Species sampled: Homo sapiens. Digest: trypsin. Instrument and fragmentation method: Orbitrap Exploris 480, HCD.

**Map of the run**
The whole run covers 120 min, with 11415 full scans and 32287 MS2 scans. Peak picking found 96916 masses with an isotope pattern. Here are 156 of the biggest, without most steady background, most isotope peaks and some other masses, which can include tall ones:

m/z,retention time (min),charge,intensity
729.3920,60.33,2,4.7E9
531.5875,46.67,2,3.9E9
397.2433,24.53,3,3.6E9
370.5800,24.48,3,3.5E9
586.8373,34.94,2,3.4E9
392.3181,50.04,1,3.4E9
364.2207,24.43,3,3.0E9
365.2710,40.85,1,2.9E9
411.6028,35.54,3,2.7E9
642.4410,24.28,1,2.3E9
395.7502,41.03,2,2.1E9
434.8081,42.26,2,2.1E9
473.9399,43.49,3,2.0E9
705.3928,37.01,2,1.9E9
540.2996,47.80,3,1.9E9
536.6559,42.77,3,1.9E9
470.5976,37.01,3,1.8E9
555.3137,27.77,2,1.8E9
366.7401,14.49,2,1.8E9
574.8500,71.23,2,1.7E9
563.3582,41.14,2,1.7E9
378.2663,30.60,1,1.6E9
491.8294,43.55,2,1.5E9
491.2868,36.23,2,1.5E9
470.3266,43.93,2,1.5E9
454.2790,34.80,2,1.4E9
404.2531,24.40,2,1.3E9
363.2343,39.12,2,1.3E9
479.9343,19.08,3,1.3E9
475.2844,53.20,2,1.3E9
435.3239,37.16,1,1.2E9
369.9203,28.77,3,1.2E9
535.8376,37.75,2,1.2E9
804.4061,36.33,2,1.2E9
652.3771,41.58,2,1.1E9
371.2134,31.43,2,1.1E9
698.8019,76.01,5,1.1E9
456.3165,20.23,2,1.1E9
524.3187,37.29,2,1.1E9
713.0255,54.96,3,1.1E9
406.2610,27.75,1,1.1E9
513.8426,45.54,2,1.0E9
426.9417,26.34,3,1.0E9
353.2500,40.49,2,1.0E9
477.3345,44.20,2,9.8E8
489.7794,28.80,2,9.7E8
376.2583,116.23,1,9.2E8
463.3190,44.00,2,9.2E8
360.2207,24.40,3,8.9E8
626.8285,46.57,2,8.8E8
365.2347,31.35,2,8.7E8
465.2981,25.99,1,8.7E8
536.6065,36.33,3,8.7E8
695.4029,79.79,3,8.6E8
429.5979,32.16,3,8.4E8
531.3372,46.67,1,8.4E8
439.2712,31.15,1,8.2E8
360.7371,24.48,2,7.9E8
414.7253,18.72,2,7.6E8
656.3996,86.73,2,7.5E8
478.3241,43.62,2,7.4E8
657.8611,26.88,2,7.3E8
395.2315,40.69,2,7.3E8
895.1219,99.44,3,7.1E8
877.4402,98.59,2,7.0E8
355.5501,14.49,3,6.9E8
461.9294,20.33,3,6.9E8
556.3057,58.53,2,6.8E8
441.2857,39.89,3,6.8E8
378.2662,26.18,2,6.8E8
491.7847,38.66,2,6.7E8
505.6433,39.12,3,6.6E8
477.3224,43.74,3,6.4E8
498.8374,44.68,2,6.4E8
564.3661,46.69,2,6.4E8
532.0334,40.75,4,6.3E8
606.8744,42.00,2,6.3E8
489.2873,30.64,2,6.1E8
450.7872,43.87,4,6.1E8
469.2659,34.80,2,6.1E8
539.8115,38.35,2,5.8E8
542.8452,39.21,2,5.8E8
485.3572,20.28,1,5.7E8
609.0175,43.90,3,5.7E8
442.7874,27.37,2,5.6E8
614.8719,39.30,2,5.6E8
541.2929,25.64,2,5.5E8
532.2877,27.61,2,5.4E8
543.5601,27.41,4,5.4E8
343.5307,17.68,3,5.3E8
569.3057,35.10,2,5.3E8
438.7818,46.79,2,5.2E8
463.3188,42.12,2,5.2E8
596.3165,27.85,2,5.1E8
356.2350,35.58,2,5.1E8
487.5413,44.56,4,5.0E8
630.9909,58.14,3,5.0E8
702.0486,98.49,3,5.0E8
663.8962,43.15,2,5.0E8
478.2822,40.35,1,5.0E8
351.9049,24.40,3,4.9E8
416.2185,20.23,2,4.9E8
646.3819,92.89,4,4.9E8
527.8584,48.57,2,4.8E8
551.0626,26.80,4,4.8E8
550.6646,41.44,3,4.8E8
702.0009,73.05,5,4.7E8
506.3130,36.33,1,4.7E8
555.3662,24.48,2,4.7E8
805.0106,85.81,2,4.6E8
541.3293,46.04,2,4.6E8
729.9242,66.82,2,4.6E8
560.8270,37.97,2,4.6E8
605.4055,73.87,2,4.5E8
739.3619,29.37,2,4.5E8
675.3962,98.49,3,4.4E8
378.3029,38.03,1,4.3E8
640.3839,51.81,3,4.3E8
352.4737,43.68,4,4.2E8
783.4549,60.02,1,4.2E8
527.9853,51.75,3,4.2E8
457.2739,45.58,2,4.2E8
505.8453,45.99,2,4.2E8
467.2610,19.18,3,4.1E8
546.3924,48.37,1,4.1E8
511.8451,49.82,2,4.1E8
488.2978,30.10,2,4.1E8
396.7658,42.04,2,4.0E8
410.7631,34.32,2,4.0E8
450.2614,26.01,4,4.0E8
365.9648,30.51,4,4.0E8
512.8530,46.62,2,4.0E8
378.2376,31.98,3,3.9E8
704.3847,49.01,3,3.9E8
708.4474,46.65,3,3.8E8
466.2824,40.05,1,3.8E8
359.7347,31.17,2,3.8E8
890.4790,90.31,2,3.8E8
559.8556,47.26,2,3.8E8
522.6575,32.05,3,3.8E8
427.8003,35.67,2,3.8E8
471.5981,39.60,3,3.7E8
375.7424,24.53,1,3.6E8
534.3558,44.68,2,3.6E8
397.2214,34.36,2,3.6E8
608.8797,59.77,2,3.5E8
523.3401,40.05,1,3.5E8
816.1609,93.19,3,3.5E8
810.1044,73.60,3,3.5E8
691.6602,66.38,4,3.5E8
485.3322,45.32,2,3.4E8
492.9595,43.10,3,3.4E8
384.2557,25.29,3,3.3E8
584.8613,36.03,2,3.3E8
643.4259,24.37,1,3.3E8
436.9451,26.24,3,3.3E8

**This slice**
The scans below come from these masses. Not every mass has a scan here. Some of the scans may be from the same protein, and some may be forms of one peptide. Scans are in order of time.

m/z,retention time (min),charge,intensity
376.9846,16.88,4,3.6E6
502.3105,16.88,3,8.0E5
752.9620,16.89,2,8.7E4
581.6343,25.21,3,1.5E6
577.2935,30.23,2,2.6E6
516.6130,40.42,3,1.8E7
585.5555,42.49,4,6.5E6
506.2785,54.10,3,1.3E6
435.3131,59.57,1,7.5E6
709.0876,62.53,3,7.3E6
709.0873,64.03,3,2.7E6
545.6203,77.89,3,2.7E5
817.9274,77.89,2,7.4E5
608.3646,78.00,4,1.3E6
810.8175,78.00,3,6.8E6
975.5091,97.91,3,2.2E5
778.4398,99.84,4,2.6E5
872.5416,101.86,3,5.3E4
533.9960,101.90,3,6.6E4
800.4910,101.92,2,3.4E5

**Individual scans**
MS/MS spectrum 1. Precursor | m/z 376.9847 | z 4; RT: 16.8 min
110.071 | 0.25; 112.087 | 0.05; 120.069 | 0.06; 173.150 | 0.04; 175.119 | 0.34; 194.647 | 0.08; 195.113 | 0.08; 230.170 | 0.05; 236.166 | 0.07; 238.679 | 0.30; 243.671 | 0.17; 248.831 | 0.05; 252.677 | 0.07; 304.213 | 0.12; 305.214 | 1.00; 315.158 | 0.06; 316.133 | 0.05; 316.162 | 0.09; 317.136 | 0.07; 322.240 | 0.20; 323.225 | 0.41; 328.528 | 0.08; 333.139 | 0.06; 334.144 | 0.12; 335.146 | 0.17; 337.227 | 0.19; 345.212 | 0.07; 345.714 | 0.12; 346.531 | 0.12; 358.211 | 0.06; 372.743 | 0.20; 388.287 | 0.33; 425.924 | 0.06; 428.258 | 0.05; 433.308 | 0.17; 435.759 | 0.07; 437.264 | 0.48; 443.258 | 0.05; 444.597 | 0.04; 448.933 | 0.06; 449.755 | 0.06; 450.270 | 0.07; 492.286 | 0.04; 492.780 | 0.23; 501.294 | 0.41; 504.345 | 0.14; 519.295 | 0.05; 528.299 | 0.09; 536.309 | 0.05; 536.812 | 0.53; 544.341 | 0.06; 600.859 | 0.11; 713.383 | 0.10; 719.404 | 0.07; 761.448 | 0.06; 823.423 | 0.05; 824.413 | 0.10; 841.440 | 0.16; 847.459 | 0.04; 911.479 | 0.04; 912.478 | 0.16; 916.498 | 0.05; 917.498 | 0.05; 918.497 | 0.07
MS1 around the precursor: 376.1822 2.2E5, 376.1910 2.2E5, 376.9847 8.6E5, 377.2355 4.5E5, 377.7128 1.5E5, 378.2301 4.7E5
Marked peaks: {"175.119": "y(1)+", "304.213": "y(2)++", "372.743": "y(3)++", "248.831": "y(3)+++", "437.264": "y(4)++", "501.294": "y(5)++", "536.812": "y(6)++", "358.211": "y(6)+++", "504.345": "b(2)+", "252.677": "b(2)++", "761.448": "b(4)+", "449.755": "b(5)++", "428.258": "y(4)-H2O++", "492.286": "y(5)-H2O++", "492.780": "y(5)-NH3++", "528.299": "y(6)-NH3++", "243.671": "b(2)-H2O++", "110.071": "immonium H", "112.087": "immonium R-NH3", "305.214": "cleaved tag"}
Match: K[TMTpro]AQEHK[TMTpro]R - fairly confident, 95%
From: Transgelin (TAGLN, Q01995)

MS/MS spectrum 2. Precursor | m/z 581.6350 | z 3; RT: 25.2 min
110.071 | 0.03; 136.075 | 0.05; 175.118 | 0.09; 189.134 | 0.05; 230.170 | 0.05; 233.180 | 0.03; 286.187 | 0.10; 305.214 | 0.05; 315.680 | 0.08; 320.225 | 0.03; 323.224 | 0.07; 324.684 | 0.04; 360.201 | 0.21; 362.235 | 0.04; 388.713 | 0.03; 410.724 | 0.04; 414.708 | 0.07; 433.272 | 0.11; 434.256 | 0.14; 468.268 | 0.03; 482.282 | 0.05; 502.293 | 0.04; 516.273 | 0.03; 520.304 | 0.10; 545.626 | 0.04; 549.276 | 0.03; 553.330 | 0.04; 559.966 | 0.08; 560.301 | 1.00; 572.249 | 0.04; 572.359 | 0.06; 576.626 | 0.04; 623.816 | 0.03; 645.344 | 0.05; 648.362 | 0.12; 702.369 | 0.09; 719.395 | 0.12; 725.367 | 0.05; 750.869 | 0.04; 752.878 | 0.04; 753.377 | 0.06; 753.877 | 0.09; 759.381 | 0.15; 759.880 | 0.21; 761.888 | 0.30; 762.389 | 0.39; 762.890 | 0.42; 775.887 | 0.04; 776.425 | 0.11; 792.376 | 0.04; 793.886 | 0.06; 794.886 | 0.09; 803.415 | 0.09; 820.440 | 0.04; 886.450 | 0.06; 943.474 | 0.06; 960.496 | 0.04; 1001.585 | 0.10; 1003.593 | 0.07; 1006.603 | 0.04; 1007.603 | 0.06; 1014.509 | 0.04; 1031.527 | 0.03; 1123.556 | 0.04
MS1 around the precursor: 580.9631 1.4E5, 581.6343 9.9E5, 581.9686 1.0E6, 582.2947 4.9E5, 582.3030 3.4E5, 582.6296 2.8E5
Marked peaks: {"189.134": "y(1)+", "286.187": "y(2)+", "360.201": "y(6)++", "820.440": "y(7)+", "410.724": "y(7)++", "362.235": "b(1)+", "433.272": "b(2)+", "520.304": "b(3)+", "648.362": "b(4)+", "719.395": "b(5)+", "776.425": "b(6)+", "482.282": "y(4)-NH3+", "645.344": "y(5)-NH3+", "803.415": "y(7)-NH3+", "960.496": "y(9)-CH4SO+", "502.293": "b(3)-H2O+", "702.369": "b(5)-NH3+", "560.301": "precursor-CH4SO+++", "136.075": "immonium Y", "305.214": "cleaved tag"}
Match: [TMTpro]-GASQAGM[Oxidation]TGYGRPR[Methyl] - leaning, 65% / [TMTpro]-GASQAGM[Oxidation]TGYGR[Methyl]PR - doubtful, 20%
The peaks do not settle the modification site.
From: Transgelin (TAGLN, Q01995)

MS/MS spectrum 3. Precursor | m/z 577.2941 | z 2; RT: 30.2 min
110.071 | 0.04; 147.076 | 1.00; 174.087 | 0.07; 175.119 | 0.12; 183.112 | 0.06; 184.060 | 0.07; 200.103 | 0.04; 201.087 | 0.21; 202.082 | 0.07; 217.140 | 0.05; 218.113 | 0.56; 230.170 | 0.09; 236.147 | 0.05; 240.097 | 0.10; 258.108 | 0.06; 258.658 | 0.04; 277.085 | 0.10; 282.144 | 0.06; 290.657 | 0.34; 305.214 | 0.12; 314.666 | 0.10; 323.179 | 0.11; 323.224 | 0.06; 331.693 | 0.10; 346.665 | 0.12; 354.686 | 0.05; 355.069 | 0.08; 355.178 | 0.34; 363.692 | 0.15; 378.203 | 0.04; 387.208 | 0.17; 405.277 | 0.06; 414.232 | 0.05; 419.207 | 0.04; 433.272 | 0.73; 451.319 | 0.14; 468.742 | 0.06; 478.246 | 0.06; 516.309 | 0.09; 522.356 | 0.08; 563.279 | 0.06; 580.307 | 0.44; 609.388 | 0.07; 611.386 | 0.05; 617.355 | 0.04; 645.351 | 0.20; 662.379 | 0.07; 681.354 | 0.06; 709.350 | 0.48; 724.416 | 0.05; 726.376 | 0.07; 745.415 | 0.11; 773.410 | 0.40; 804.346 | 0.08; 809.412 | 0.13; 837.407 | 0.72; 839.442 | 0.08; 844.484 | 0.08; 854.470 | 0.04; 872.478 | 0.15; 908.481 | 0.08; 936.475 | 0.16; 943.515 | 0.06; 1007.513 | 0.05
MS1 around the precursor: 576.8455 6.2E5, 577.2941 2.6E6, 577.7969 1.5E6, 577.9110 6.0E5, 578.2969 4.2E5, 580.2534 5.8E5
Marked peaks: {"147.076": "y(1)+", "218.113": "y(2)+", "433.272": "b(1)+", "580.307": "b(2)+", "709.350": "b(3)+", "837.407": "b(4)+", "936.475": "b(5)+", "1007.513": "b(6)+", "200.103": "y(2)-H2O+", "201.087": "y(2)-NH3+", "516.309": "b(2)-CH4SO+", "563.279": "b(2)-NH3+", "645.351": "b(3)-CH4SO+", "773.410": "b(4)-CH4SO+", "872.478": "b(5)-CH4SO+", "943.515": "b(6)-CH4SO+", "405.277": "a(1)+", "681.354": "a(3)+", "809.412": "a(4)+", "908.481": "a(5)+", "240.097": "internal EQ-H2O", "258.108": "internal EQ", "277.085": "internal M[Oxidation]E", "305.214": "cleaved tag"}
Match: [TMTpro]-QM[Oxidation]EQVAQ - confident, 99%
From: Transgelin (TAGLN, Q01995)

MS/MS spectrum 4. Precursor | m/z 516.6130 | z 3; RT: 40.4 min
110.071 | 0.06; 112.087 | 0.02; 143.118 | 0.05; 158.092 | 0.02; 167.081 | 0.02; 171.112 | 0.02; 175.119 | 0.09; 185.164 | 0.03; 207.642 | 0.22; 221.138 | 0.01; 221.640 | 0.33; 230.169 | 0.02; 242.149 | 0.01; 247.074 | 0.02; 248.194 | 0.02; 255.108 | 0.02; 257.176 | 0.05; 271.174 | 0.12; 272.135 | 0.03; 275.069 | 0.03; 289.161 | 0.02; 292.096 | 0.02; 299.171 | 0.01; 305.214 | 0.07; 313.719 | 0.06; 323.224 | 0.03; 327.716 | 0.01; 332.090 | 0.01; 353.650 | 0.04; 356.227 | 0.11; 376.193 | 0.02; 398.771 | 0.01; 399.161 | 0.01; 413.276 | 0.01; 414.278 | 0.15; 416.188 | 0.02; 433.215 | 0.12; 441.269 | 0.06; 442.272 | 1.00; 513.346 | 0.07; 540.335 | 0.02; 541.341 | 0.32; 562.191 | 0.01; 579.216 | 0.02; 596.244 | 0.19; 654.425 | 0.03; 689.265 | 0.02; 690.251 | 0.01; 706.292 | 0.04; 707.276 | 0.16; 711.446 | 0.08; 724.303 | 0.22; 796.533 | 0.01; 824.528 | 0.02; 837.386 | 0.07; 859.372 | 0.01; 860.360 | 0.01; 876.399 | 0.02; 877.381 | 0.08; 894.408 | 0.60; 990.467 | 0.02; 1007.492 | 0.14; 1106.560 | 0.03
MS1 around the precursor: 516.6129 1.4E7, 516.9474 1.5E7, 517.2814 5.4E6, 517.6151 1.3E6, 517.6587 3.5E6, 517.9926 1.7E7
Marked peaks: {"175.119": "y(1)+", "289.161": "y(2)+", "376.193": "y(3)+", "433.215": "y(4)+", "596.244": "y(5)+", "724.303": "y(6)+", "837.386": "y(7)+", "894.408": "y(8)+", "1007.492": "y(9)+", "1106.560": "y(10)+", "442.272": "b(1)+", "221.640": "b(1)++", "541.341": "b(2)+", "271.174": "b(2)++", "654.425": "b(3)+", "327.716": "b(3)++", "711.446": "b(4)+", "356.227": "b(4)++", "824.528": "b(5)+", "158.092": "y(1)-NH3+", "272.135": "y(2)-NH3+", "416.188": "y(4)-NH3+", "579.216": "y(5)-NH3+", "706.292": "y(6)-H2O+", "707.276": "y(6)-NH3+", "353.650": "y(6)-H2O++", "876.399": "y(8)-H2O+", "877.381": "y(8)-NH3+", "990.467": "y(9)-NH3+", "414.278": "a(1)+", "513.346": "a(2)+", "796.533": "a(5)+", "143.118": "internal IG-CO", "171.112": "internal IG", "242.149": "internal LQ", "292.096": "internal QM[Dioxidation]", "299.171": "internal GLQ", "110.071": "immonium H", "112.087": "immonium R-NH3", "305.214": "cleaved tag"}
Match: [TMTpro]-HVIGLQM[Dioxidation]GSNR - fairly confident, 90%
From: Transgelin (TAGLN, Q01995)

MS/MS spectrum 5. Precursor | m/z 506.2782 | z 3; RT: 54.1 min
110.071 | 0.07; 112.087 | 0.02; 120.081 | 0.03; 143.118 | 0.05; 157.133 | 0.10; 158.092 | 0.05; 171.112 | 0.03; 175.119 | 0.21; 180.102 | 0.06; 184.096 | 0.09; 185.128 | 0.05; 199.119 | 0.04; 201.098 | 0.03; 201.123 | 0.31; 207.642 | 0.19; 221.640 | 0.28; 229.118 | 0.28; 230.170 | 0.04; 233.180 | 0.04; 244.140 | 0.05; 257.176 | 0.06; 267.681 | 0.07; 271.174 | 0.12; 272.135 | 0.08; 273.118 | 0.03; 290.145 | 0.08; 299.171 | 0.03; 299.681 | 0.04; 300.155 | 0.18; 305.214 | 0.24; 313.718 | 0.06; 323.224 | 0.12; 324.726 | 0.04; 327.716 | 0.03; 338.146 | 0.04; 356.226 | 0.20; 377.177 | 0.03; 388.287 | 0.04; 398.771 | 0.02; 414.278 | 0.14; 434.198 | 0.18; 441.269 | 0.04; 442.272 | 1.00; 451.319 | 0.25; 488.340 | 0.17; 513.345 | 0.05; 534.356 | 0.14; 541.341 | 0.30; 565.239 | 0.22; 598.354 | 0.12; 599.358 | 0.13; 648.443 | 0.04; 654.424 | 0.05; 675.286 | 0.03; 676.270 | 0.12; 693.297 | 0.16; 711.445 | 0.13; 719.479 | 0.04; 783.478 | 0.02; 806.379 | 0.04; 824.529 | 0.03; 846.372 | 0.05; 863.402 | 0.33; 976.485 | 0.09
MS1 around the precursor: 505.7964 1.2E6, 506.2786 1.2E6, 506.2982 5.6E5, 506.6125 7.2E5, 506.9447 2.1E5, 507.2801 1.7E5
Relative to scan 4, this peptide measures about 31.00 Da lighter. Recurring here: that scan's b(2)+, b(2)++, b(3)+, b(3)++, b(4)+, b(4)++, b(5)+ and y(1)+. Shifted by that mass: scan 4's y(5)+ to 565.239, y(6)+ to 693.297, y(7)+ to 806.379, y(8)+ to 863.402, y(9)+ to 976.485.
Marked peaks: {"175.119": "y(1)+", "290.145": "y(2)+", "377.177": "y(3)+", "434.198": "y(4)+", "565.239": "y(5)+", "693.297": "y(6)+", "806.379": "y(7)+", "863.402": "y(8)+", "976.485": "y(9)+", "442.272": "b(1)+", "221.640": "b(1)++", "541.341": "b(2)+", "271.174": "b(2)++", "654.424": "b(3)+", "327.716": "b(3)++", "711.445": "b(4)+", "356.226": "b(4)++", "824.529": "b(5)+", "158.092": "y(1)-NH3+", "272.135": "y(2)-H2O+", "273.118": "y(2)-NH3+", "675.286": "y(6)-H2O+", "676.270": "y(6)-NH3+", "338.146": "y(6)-H2O++", "846.372": "y(8)-NH3+", "414.278": "a(1)+", "513.345": "a(2)+", "143.118": "internal IG-CO", "171.112": "internal IG", "299.171": "internal GLQ", "110.071": "immonium H", "112.087": "immonium R-NH3", "305.214": "cleaved tag"}
Match: [TMTpro]-HVIGLQMGSN[Deamidated]R - confident, 99%
From: Transgelin (TAGLN, Q01995)

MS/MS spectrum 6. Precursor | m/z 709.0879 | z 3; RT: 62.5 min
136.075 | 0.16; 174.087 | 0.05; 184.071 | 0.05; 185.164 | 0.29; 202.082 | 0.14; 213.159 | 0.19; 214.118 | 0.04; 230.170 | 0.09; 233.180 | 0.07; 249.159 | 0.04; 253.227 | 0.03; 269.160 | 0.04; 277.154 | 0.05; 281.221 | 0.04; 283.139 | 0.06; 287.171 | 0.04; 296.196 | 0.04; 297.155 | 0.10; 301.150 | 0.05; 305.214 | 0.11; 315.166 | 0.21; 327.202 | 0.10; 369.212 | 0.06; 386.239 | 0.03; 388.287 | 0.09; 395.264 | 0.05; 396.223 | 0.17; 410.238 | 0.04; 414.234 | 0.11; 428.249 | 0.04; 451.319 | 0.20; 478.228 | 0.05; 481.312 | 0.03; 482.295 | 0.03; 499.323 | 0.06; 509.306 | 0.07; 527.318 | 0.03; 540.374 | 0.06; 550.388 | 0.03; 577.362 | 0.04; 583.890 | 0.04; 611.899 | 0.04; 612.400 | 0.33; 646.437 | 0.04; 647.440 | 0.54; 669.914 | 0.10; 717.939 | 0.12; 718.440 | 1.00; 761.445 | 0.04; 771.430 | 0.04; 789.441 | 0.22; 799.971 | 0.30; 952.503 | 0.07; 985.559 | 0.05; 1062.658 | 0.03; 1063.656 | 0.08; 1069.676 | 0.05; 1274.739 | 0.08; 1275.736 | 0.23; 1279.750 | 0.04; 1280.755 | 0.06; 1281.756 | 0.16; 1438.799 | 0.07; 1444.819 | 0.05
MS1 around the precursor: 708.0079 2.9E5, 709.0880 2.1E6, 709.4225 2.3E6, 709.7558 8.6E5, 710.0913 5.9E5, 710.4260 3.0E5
Marked peaks: {"451.319": "y(1)+", "550.388": "y(2)+", "647.440": "y(3)+", "540.374": "y(4)++", "583.890": "y(5)++", "612.400": "y(6)++", "669.914": "y(7)++", "718.440": "y(8)++", "799.971": "y(9)++", "213.159": "b(2)+", "327.202": "b(3)+", "414.234": "b(4)+", "527.318": "b(5)+", "396.223": "b(4)-H2O+", "509.306": "b(5)-H2O+", "185.164": "a(2)+", "386.239": "a(4)+", "499.323": "a(5)+", "174.087": "internal NS-CO", "184.071": "internal NS-H2O", "202.082": "internal NS", "214.118": "internal VN", "249.159": "internal LY-CO", "277.154": "internal LY", "283.139": "internal VNS-H2O", "297.155": "internal NSL-H2O", "301.150": "internal VNS", "315.166": "internal NSL", "478.228": "internal NSLY", "577.362": "internal GSK[TMTpro]", "789.441": "internal PDGSK[TMTpro]", "136.075": "immonium Y", "305.214": "cleaved tag"}
Match: LVNSLYPDGSK[TMTpro]PVK[TMTpro] - confident, 99%
From: Transgelin (TAGLN, Q01995)

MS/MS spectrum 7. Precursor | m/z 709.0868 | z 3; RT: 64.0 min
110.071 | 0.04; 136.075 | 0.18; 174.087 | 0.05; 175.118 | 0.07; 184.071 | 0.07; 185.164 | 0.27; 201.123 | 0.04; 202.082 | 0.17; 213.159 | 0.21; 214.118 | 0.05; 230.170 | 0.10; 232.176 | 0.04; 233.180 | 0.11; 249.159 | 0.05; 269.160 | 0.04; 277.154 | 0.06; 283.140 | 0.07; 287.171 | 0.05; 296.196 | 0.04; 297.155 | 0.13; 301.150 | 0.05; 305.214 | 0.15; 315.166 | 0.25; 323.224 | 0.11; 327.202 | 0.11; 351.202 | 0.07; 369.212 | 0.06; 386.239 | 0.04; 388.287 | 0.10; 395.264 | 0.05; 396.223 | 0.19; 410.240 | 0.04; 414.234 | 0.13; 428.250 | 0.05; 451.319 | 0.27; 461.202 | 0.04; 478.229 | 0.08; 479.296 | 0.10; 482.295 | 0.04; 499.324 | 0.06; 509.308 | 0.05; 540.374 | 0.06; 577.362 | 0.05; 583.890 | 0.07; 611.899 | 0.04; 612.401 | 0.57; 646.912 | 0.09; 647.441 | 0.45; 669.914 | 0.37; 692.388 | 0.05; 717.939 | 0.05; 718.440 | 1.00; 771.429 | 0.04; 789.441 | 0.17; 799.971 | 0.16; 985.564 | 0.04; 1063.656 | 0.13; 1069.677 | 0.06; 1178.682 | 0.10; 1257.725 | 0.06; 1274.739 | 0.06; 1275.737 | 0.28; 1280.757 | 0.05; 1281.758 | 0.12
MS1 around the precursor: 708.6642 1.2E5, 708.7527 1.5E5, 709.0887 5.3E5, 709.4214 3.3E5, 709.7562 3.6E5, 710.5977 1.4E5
The same precursor as scan 6, but 2 min later. Shared peaks include scan 6's y(1)+, y(3)+, y(4)++, y(5)++, y(6)++, y(7)++, y(8)++ and y(9)++.
Marked peaks: {"451.319": "y(1)+", "647.441": "y(3)+", "540.374": "y(4)++", "583.890": "y(5)++", "612.401": "y(6)++", "669.914": "y(7)++", "718.440": "y(8)++", "799.971": "y(9)++", "213.159": "b(2)+", "327.202": "b(3)+", "414.234": "b(4)+", "396.223": "b(4)-H2O+", "509.308": "b(5)-H2O+", "185.164": "a(2)+", "386.239": "a(4)+", "174.087": "internal NS-CO", "184.071": "internal NS-H2O", "201.123": "internal SL", "202.082": "internal NS", "214.118": "internal VN", "249.159": "internal LY-CO", "277.154": "internal LY", "283.140": "internal VNS-H2O", "297.155": "internal NSL-H2O", "301.150": "internal VNS", "315.166": "internal NSL", "478.229": "internal NSLY", "577.362": "internal GSK[TMTpro]", "692.388": "internal DGSK[TMTpro]", "789.441": "internal PDGSK[TMTpro]", "136.075": "immonium Y", "305.214": "cleaved tag"}
Match: LVNSLYPDGSK[TMTpro]PVK[TMTpro] - confident, 99%
From: Transgelin (TAGLN, Q01995)

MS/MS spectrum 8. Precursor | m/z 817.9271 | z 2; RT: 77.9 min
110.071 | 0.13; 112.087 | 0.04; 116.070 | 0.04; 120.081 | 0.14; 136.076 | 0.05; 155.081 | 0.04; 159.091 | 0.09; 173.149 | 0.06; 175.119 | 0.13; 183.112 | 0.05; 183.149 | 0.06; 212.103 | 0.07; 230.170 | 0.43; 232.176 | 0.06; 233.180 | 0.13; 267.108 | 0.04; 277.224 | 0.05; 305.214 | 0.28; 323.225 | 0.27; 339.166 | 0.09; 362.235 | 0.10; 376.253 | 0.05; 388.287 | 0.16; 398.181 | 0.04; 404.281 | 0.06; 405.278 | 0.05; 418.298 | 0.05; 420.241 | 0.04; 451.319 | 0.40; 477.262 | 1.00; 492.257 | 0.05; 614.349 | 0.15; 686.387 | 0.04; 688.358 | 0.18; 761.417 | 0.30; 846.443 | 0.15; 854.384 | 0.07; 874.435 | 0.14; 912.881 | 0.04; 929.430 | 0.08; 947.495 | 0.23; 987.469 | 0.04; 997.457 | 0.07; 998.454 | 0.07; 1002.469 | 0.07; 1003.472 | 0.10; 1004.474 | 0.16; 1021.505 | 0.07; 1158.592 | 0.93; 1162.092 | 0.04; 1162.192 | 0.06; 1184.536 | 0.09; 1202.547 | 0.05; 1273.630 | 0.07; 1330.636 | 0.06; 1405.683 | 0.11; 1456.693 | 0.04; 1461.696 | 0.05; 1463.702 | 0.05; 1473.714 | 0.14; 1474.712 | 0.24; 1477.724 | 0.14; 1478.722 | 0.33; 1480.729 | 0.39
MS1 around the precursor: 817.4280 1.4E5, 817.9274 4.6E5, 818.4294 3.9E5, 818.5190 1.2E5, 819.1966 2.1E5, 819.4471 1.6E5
Marked peaks: {"451.319": "y(1)+", "614.349": "y(2)+", "761.417": "y(3)+", "947.495": "y(4)+", "1158.592": "y(6)+", "1273.630": "y(7)+", "362.235": "b(1)+", "477.262": "b(2)+", "688.358": "b(4)+", "874.435": "b(5)+", "1021.505": "b(6)+", "1184.536": "b(7)+", "1004.474": "b(6)-NH3+", "846.443": "a(5)+", "212.103": "internal PN", "398.181": "internal PNW", "120.081": "immonium F", "159.091": "immonium W", "305.214": "cleaved tag"}
Match: [TMTpro]-GDPNWFM[Dioxidation]K[TMTpro] - fairly confident, 90%
From: Transgelin (TAGLN, Q01995)

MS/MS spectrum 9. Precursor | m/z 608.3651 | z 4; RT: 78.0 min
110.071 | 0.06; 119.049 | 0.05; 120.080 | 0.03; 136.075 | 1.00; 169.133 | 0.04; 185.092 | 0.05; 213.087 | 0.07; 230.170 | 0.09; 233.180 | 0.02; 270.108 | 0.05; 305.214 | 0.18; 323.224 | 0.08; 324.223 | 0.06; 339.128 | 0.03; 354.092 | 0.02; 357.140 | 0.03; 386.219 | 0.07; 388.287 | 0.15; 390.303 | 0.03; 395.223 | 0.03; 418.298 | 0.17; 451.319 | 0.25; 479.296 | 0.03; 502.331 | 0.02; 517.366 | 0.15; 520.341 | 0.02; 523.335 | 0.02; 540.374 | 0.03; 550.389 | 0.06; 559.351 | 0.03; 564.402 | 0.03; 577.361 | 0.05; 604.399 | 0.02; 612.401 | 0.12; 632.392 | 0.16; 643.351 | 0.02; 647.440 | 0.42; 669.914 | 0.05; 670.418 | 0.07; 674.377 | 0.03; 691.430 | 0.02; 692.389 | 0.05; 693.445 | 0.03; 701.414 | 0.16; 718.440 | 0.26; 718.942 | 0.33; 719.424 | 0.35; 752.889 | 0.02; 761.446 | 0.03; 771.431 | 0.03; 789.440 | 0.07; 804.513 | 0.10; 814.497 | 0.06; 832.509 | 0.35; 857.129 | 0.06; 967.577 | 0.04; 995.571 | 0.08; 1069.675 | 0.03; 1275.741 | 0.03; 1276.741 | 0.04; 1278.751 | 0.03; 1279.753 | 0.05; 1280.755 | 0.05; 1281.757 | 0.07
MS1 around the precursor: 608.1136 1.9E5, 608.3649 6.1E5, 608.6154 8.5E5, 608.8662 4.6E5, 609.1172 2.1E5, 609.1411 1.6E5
Against scan 6, the neutral mass is about 305.19 Da heavier. Recurring here: scan 6's y(1)+, y(2)+, y(3)+, y(4)++, y(6)++, y(7)++ and y(8)++. Moved by the same mass: that scan's b(3)+ to 632.392, b(4)+ to 719.424, b(5)+ to 832.509.
Marked peaks: {"451.319": "y(1)+", "550.389": "y(2)+", "647.440": "y(3)+", "324.223": "y(3)++", "540.374": "y(4)++", "612.401": "y(6)++", "669.914": "y(7)++", "718.440": "y(8)++", "479.296": "y(8)+++", "418.298": "b(1)+", "517.366": "b(2)+", "632.392": "b(3)+", "719.424": "b(4)+", "832.509": "b(5)+", "995.571": "b(6)+", "701.414": "b(4)-H2O+", "814.497": "b(5)-H2O+", "390.303": "a(1)+", "604.399": "a(3)+", "691.430": "a(4)+", "804.513": "a(5)+", "967.577": "a(6)+", "185.092": "internal PD-CO", "213.087": "internal PD", "270.108": "internal PDG", "357.140": "internal PDGS", "502.331": "internal SK[TMTpro]-H2O", "520.341": "internal SK[TMTpro]", "559.351": "internal GSK[TMTpro]-H2O", "577.361": "internal GSK[TMTpro]", "692.389": "internal DGSK[TMTpro]", "789.440": "internal PDGSK[TMTpro]", "136.075": "immonium Y", "305.214": "cleaved tag", "670.418": "y(7)++ isotope", "718.942": "y(8)++ isotope"}
Match: [TMTpro]-LVN[Deamidated]SLYPDGSK[TMTpro]PVK[TMTpro] - confident, 99%
From: Transgelin (TAGLN, Q01995)

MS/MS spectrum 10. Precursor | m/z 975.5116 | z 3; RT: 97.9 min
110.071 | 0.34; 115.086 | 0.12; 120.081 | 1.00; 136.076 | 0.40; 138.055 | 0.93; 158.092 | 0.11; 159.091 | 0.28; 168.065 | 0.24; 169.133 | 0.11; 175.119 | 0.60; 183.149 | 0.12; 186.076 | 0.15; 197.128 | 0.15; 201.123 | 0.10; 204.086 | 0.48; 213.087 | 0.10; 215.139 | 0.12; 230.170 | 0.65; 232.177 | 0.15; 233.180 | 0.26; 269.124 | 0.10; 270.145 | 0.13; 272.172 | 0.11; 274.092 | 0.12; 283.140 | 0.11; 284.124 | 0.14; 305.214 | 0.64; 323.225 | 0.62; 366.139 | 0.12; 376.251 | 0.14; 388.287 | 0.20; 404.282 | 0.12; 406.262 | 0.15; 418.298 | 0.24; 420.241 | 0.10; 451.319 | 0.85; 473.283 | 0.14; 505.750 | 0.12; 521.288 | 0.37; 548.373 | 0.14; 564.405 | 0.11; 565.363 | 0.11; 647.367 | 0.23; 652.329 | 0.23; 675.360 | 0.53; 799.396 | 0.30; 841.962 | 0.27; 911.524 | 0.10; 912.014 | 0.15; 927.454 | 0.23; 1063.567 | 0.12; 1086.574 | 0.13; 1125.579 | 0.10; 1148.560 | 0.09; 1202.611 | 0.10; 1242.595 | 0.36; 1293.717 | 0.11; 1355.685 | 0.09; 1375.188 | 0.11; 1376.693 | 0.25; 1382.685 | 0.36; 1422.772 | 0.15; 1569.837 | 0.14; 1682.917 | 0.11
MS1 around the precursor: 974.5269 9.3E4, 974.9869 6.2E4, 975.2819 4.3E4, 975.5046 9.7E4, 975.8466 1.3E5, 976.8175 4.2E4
Marked peaks: -
Match: unknown

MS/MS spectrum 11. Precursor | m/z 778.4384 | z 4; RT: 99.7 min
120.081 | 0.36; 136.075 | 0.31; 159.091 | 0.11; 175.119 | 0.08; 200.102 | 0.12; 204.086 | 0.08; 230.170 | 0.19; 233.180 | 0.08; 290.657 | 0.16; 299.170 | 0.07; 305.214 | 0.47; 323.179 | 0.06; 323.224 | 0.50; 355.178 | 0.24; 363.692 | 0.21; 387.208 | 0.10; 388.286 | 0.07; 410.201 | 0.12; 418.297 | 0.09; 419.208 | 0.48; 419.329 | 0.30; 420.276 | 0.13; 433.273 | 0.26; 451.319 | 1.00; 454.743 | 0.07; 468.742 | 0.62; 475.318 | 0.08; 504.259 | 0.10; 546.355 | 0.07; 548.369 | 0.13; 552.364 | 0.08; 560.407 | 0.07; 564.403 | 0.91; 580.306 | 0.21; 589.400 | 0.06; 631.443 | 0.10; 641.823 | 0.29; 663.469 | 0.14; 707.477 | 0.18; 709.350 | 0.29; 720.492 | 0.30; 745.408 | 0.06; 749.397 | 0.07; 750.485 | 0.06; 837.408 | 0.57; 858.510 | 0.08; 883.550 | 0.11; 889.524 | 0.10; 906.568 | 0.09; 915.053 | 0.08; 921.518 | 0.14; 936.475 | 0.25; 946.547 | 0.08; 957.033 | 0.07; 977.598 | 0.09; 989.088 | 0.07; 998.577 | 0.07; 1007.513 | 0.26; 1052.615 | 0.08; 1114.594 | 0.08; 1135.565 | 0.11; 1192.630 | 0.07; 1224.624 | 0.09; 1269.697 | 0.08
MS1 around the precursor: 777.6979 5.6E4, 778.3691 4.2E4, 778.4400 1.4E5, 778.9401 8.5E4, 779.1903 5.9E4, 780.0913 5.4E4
Marked peaks: -
Match: unidentified

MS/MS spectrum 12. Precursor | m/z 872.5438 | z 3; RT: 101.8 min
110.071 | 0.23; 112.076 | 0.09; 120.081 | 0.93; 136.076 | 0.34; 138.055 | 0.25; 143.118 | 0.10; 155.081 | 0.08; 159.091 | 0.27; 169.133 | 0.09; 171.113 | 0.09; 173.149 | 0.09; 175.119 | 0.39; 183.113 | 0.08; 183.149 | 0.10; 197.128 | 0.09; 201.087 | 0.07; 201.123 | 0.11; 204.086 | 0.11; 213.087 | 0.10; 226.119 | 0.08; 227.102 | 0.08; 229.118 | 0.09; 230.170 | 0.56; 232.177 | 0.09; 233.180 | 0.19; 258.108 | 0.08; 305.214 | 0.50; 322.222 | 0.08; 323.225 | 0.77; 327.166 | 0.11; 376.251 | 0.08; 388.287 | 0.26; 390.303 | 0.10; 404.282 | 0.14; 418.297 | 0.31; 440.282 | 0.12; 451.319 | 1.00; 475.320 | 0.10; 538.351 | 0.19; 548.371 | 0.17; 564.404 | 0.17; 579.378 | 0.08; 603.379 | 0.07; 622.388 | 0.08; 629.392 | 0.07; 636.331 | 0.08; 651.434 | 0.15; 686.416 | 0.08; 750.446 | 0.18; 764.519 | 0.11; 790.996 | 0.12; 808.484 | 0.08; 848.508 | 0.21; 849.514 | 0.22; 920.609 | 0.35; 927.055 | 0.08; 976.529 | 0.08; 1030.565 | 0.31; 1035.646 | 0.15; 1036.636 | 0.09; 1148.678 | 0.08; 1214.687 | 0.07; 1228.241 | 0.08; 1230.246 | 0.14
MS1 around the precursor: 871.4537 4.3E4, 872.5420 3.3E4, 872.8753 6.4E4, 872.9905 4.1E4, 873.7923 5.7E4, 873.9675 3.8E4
Marked peaks: {"451.319": "y(1)+", "538.351": "y(2)+", "651.434": "y(3)+", "764.519": "y(4)+", "920.609": "y(6)+", "418.297": "b(1)+", "475.320": "b(2)+", "622.388": "b(3)+", "750.446": "b(4)+", "849.514": "b(5)+", "1148.678": "b(7)+", "790.996": "b(8)++", "848.508": "b(9)++", "390.303": "a(1)+", "120.081": "immonium F", "159.091": "immonium W", "305.214": "cleaved tag"}
Match: [TMTpro]-LGFQVWLK[TMTpro]N[Deamidated]GVILSK[TMTpro] - fairly confident, 90%
From: Transgelin (TAGLN, Q01995)

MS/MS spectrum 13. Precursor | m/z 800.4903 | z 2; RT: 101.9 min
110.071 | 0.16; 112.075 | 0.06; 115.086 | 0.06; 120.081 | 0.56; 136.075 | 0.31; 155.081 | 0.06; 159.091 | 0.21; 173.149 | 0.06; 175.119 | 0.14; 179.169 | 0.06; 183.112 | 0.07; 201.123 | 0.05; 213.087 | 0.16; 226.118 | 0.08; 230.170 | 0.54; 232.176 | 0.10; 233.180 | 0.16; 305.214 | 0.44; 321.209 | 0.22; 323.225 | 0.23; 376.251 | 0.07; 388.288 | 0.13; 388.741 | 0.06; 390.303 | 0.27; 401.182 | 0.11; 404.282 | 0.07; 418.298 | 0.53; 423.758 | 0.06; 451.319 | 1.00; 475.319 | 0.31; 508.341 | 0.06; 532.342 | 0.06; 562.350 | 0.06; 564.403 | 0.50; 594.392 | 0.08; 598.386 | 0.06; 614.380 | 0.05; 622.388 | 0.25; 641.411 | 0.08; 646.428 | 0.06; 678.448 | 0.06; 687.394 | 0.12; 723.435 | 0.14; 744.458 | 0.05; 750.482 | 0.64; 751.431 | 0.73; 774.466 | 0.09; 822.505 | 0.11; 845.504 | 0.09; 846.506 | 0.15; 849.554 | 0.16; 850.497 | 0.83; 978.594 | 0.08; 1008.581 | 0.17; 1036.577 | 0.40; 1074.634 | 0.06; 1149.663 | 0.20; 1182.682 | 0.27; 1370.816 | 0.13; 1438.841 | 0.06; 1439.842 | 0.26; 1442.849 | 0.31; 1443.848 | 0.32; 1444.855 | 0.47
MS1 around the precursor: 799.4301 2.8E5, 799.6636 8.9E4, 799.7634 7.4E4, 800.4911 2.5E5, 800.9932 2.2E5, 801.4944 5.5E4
Against scan 12, this peptide measures about 1015.64 Da lighter. Recurring here: that scan's b(1)+, b(2)+, b(3)+ and y(1)+.
Marked peaks: {"451.319": "y(1)+", "564.403": "y(2)+", "750.482": "y(3)+", "849.554": "y(4)+", "978.594": "y(5)+", "1182.682": "y(7)+", "418.298": "b(1)+", "475.319": "b(2)+", "622.388": "b(3)+", "751.431": "b(4)+", "850.497": "b(5)+", "1036.577": "b(6)+", "1149.663": "b(7)+", "390.303": "a(1)+", "594.392": "a(3)+", "723.435": "a(4)+", "822.505": "a(5)+", "1008.581": "a(6)+", "120.081": "immonium F", "159.091": "immonium W", "305.214": "cleaved tag"}
Match: [TMTpro]-LGFQ[Deamidated]VWLK[TMTpro] - confident, 99%
From: Transgelin (TAGLN, Q01995)

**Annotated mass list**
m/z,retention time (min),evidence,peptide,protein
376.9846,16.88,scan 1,K[TMTpro]AQEHK[TMTpro]R,TAGLN
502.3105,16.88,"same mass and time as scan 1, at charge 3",K[TMTpro]AQEHK[TMTpro]R,TAGLN
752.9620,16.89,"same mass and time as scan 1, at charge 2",K[TMTpro]AQEHK[TMTpro]R,TAGLN
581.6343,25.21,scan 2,[TMTpro]-GASQAGM[Oxidation]TGYGRPR[Methyl] (site uncertain),TAGLN
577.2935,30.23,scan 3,[TMTpro]-QM[Oxidation]EQVAQ,TAGLN
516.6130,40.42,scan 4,[TMTpro]-HVIGLQM[Dioxidation]GSNR,TAGLN
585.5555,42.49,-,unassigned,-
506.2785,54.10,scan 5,[TMTpro]-HVIGLQMGSN[Deamidated]R,TAGLN
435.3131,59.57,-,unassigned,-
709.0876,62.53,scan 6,LVNSLYPDGSK[TMTpro]PVK[TMTpro],TAGLN
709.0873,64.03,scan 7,LVNSLYPDGSK[TMTpro]PVK[TMTpro],TAGLN
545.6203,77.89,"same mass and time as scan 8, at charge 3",[TMTpro]-GDPNWFM[Dioxidation]K[TMTpro],TAGLN
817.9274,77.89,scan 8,[TMTpro]-GDPNWFM[Dioxidation]K[TMTpro],TAGLN
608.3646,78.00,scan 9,[TMTpro]-LVN[Deamidated]SLYPDGSK[TMTpro]PVK[TMTpro],TAGLN
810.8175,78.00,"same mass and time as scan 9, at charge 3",[TMTpro]-LVN[Deamidated]SLYPDGSK[TMTpro]PVK[TMTpro],TAGLN
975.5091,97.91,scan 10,unassigned,-
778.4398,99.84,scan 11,unassigned,-
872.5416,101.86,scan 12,[TMTpro]-LGFQVWLK[TMTpro]N[Deamidated]GVILSK[TMTpro],TAGLN
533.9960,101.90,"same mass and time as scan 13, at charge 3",[TMTpro]-LGFQ[Deamidated]VWLK[TMTpro],TAGLN
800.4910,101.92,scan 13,[TMTpro]-LGFQ[Deamidated]VWLK[TMTpro],TAGLN

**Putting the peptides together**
- Scans 1, 2, 3, 4, 5, 6, 7, 8, 9, 12 and 13: 8 peptides of Transgelin (TAGLN, Q01995). These scans cover residues 50-78, 90-96, 147-161 and 173-197 of its 201 residues.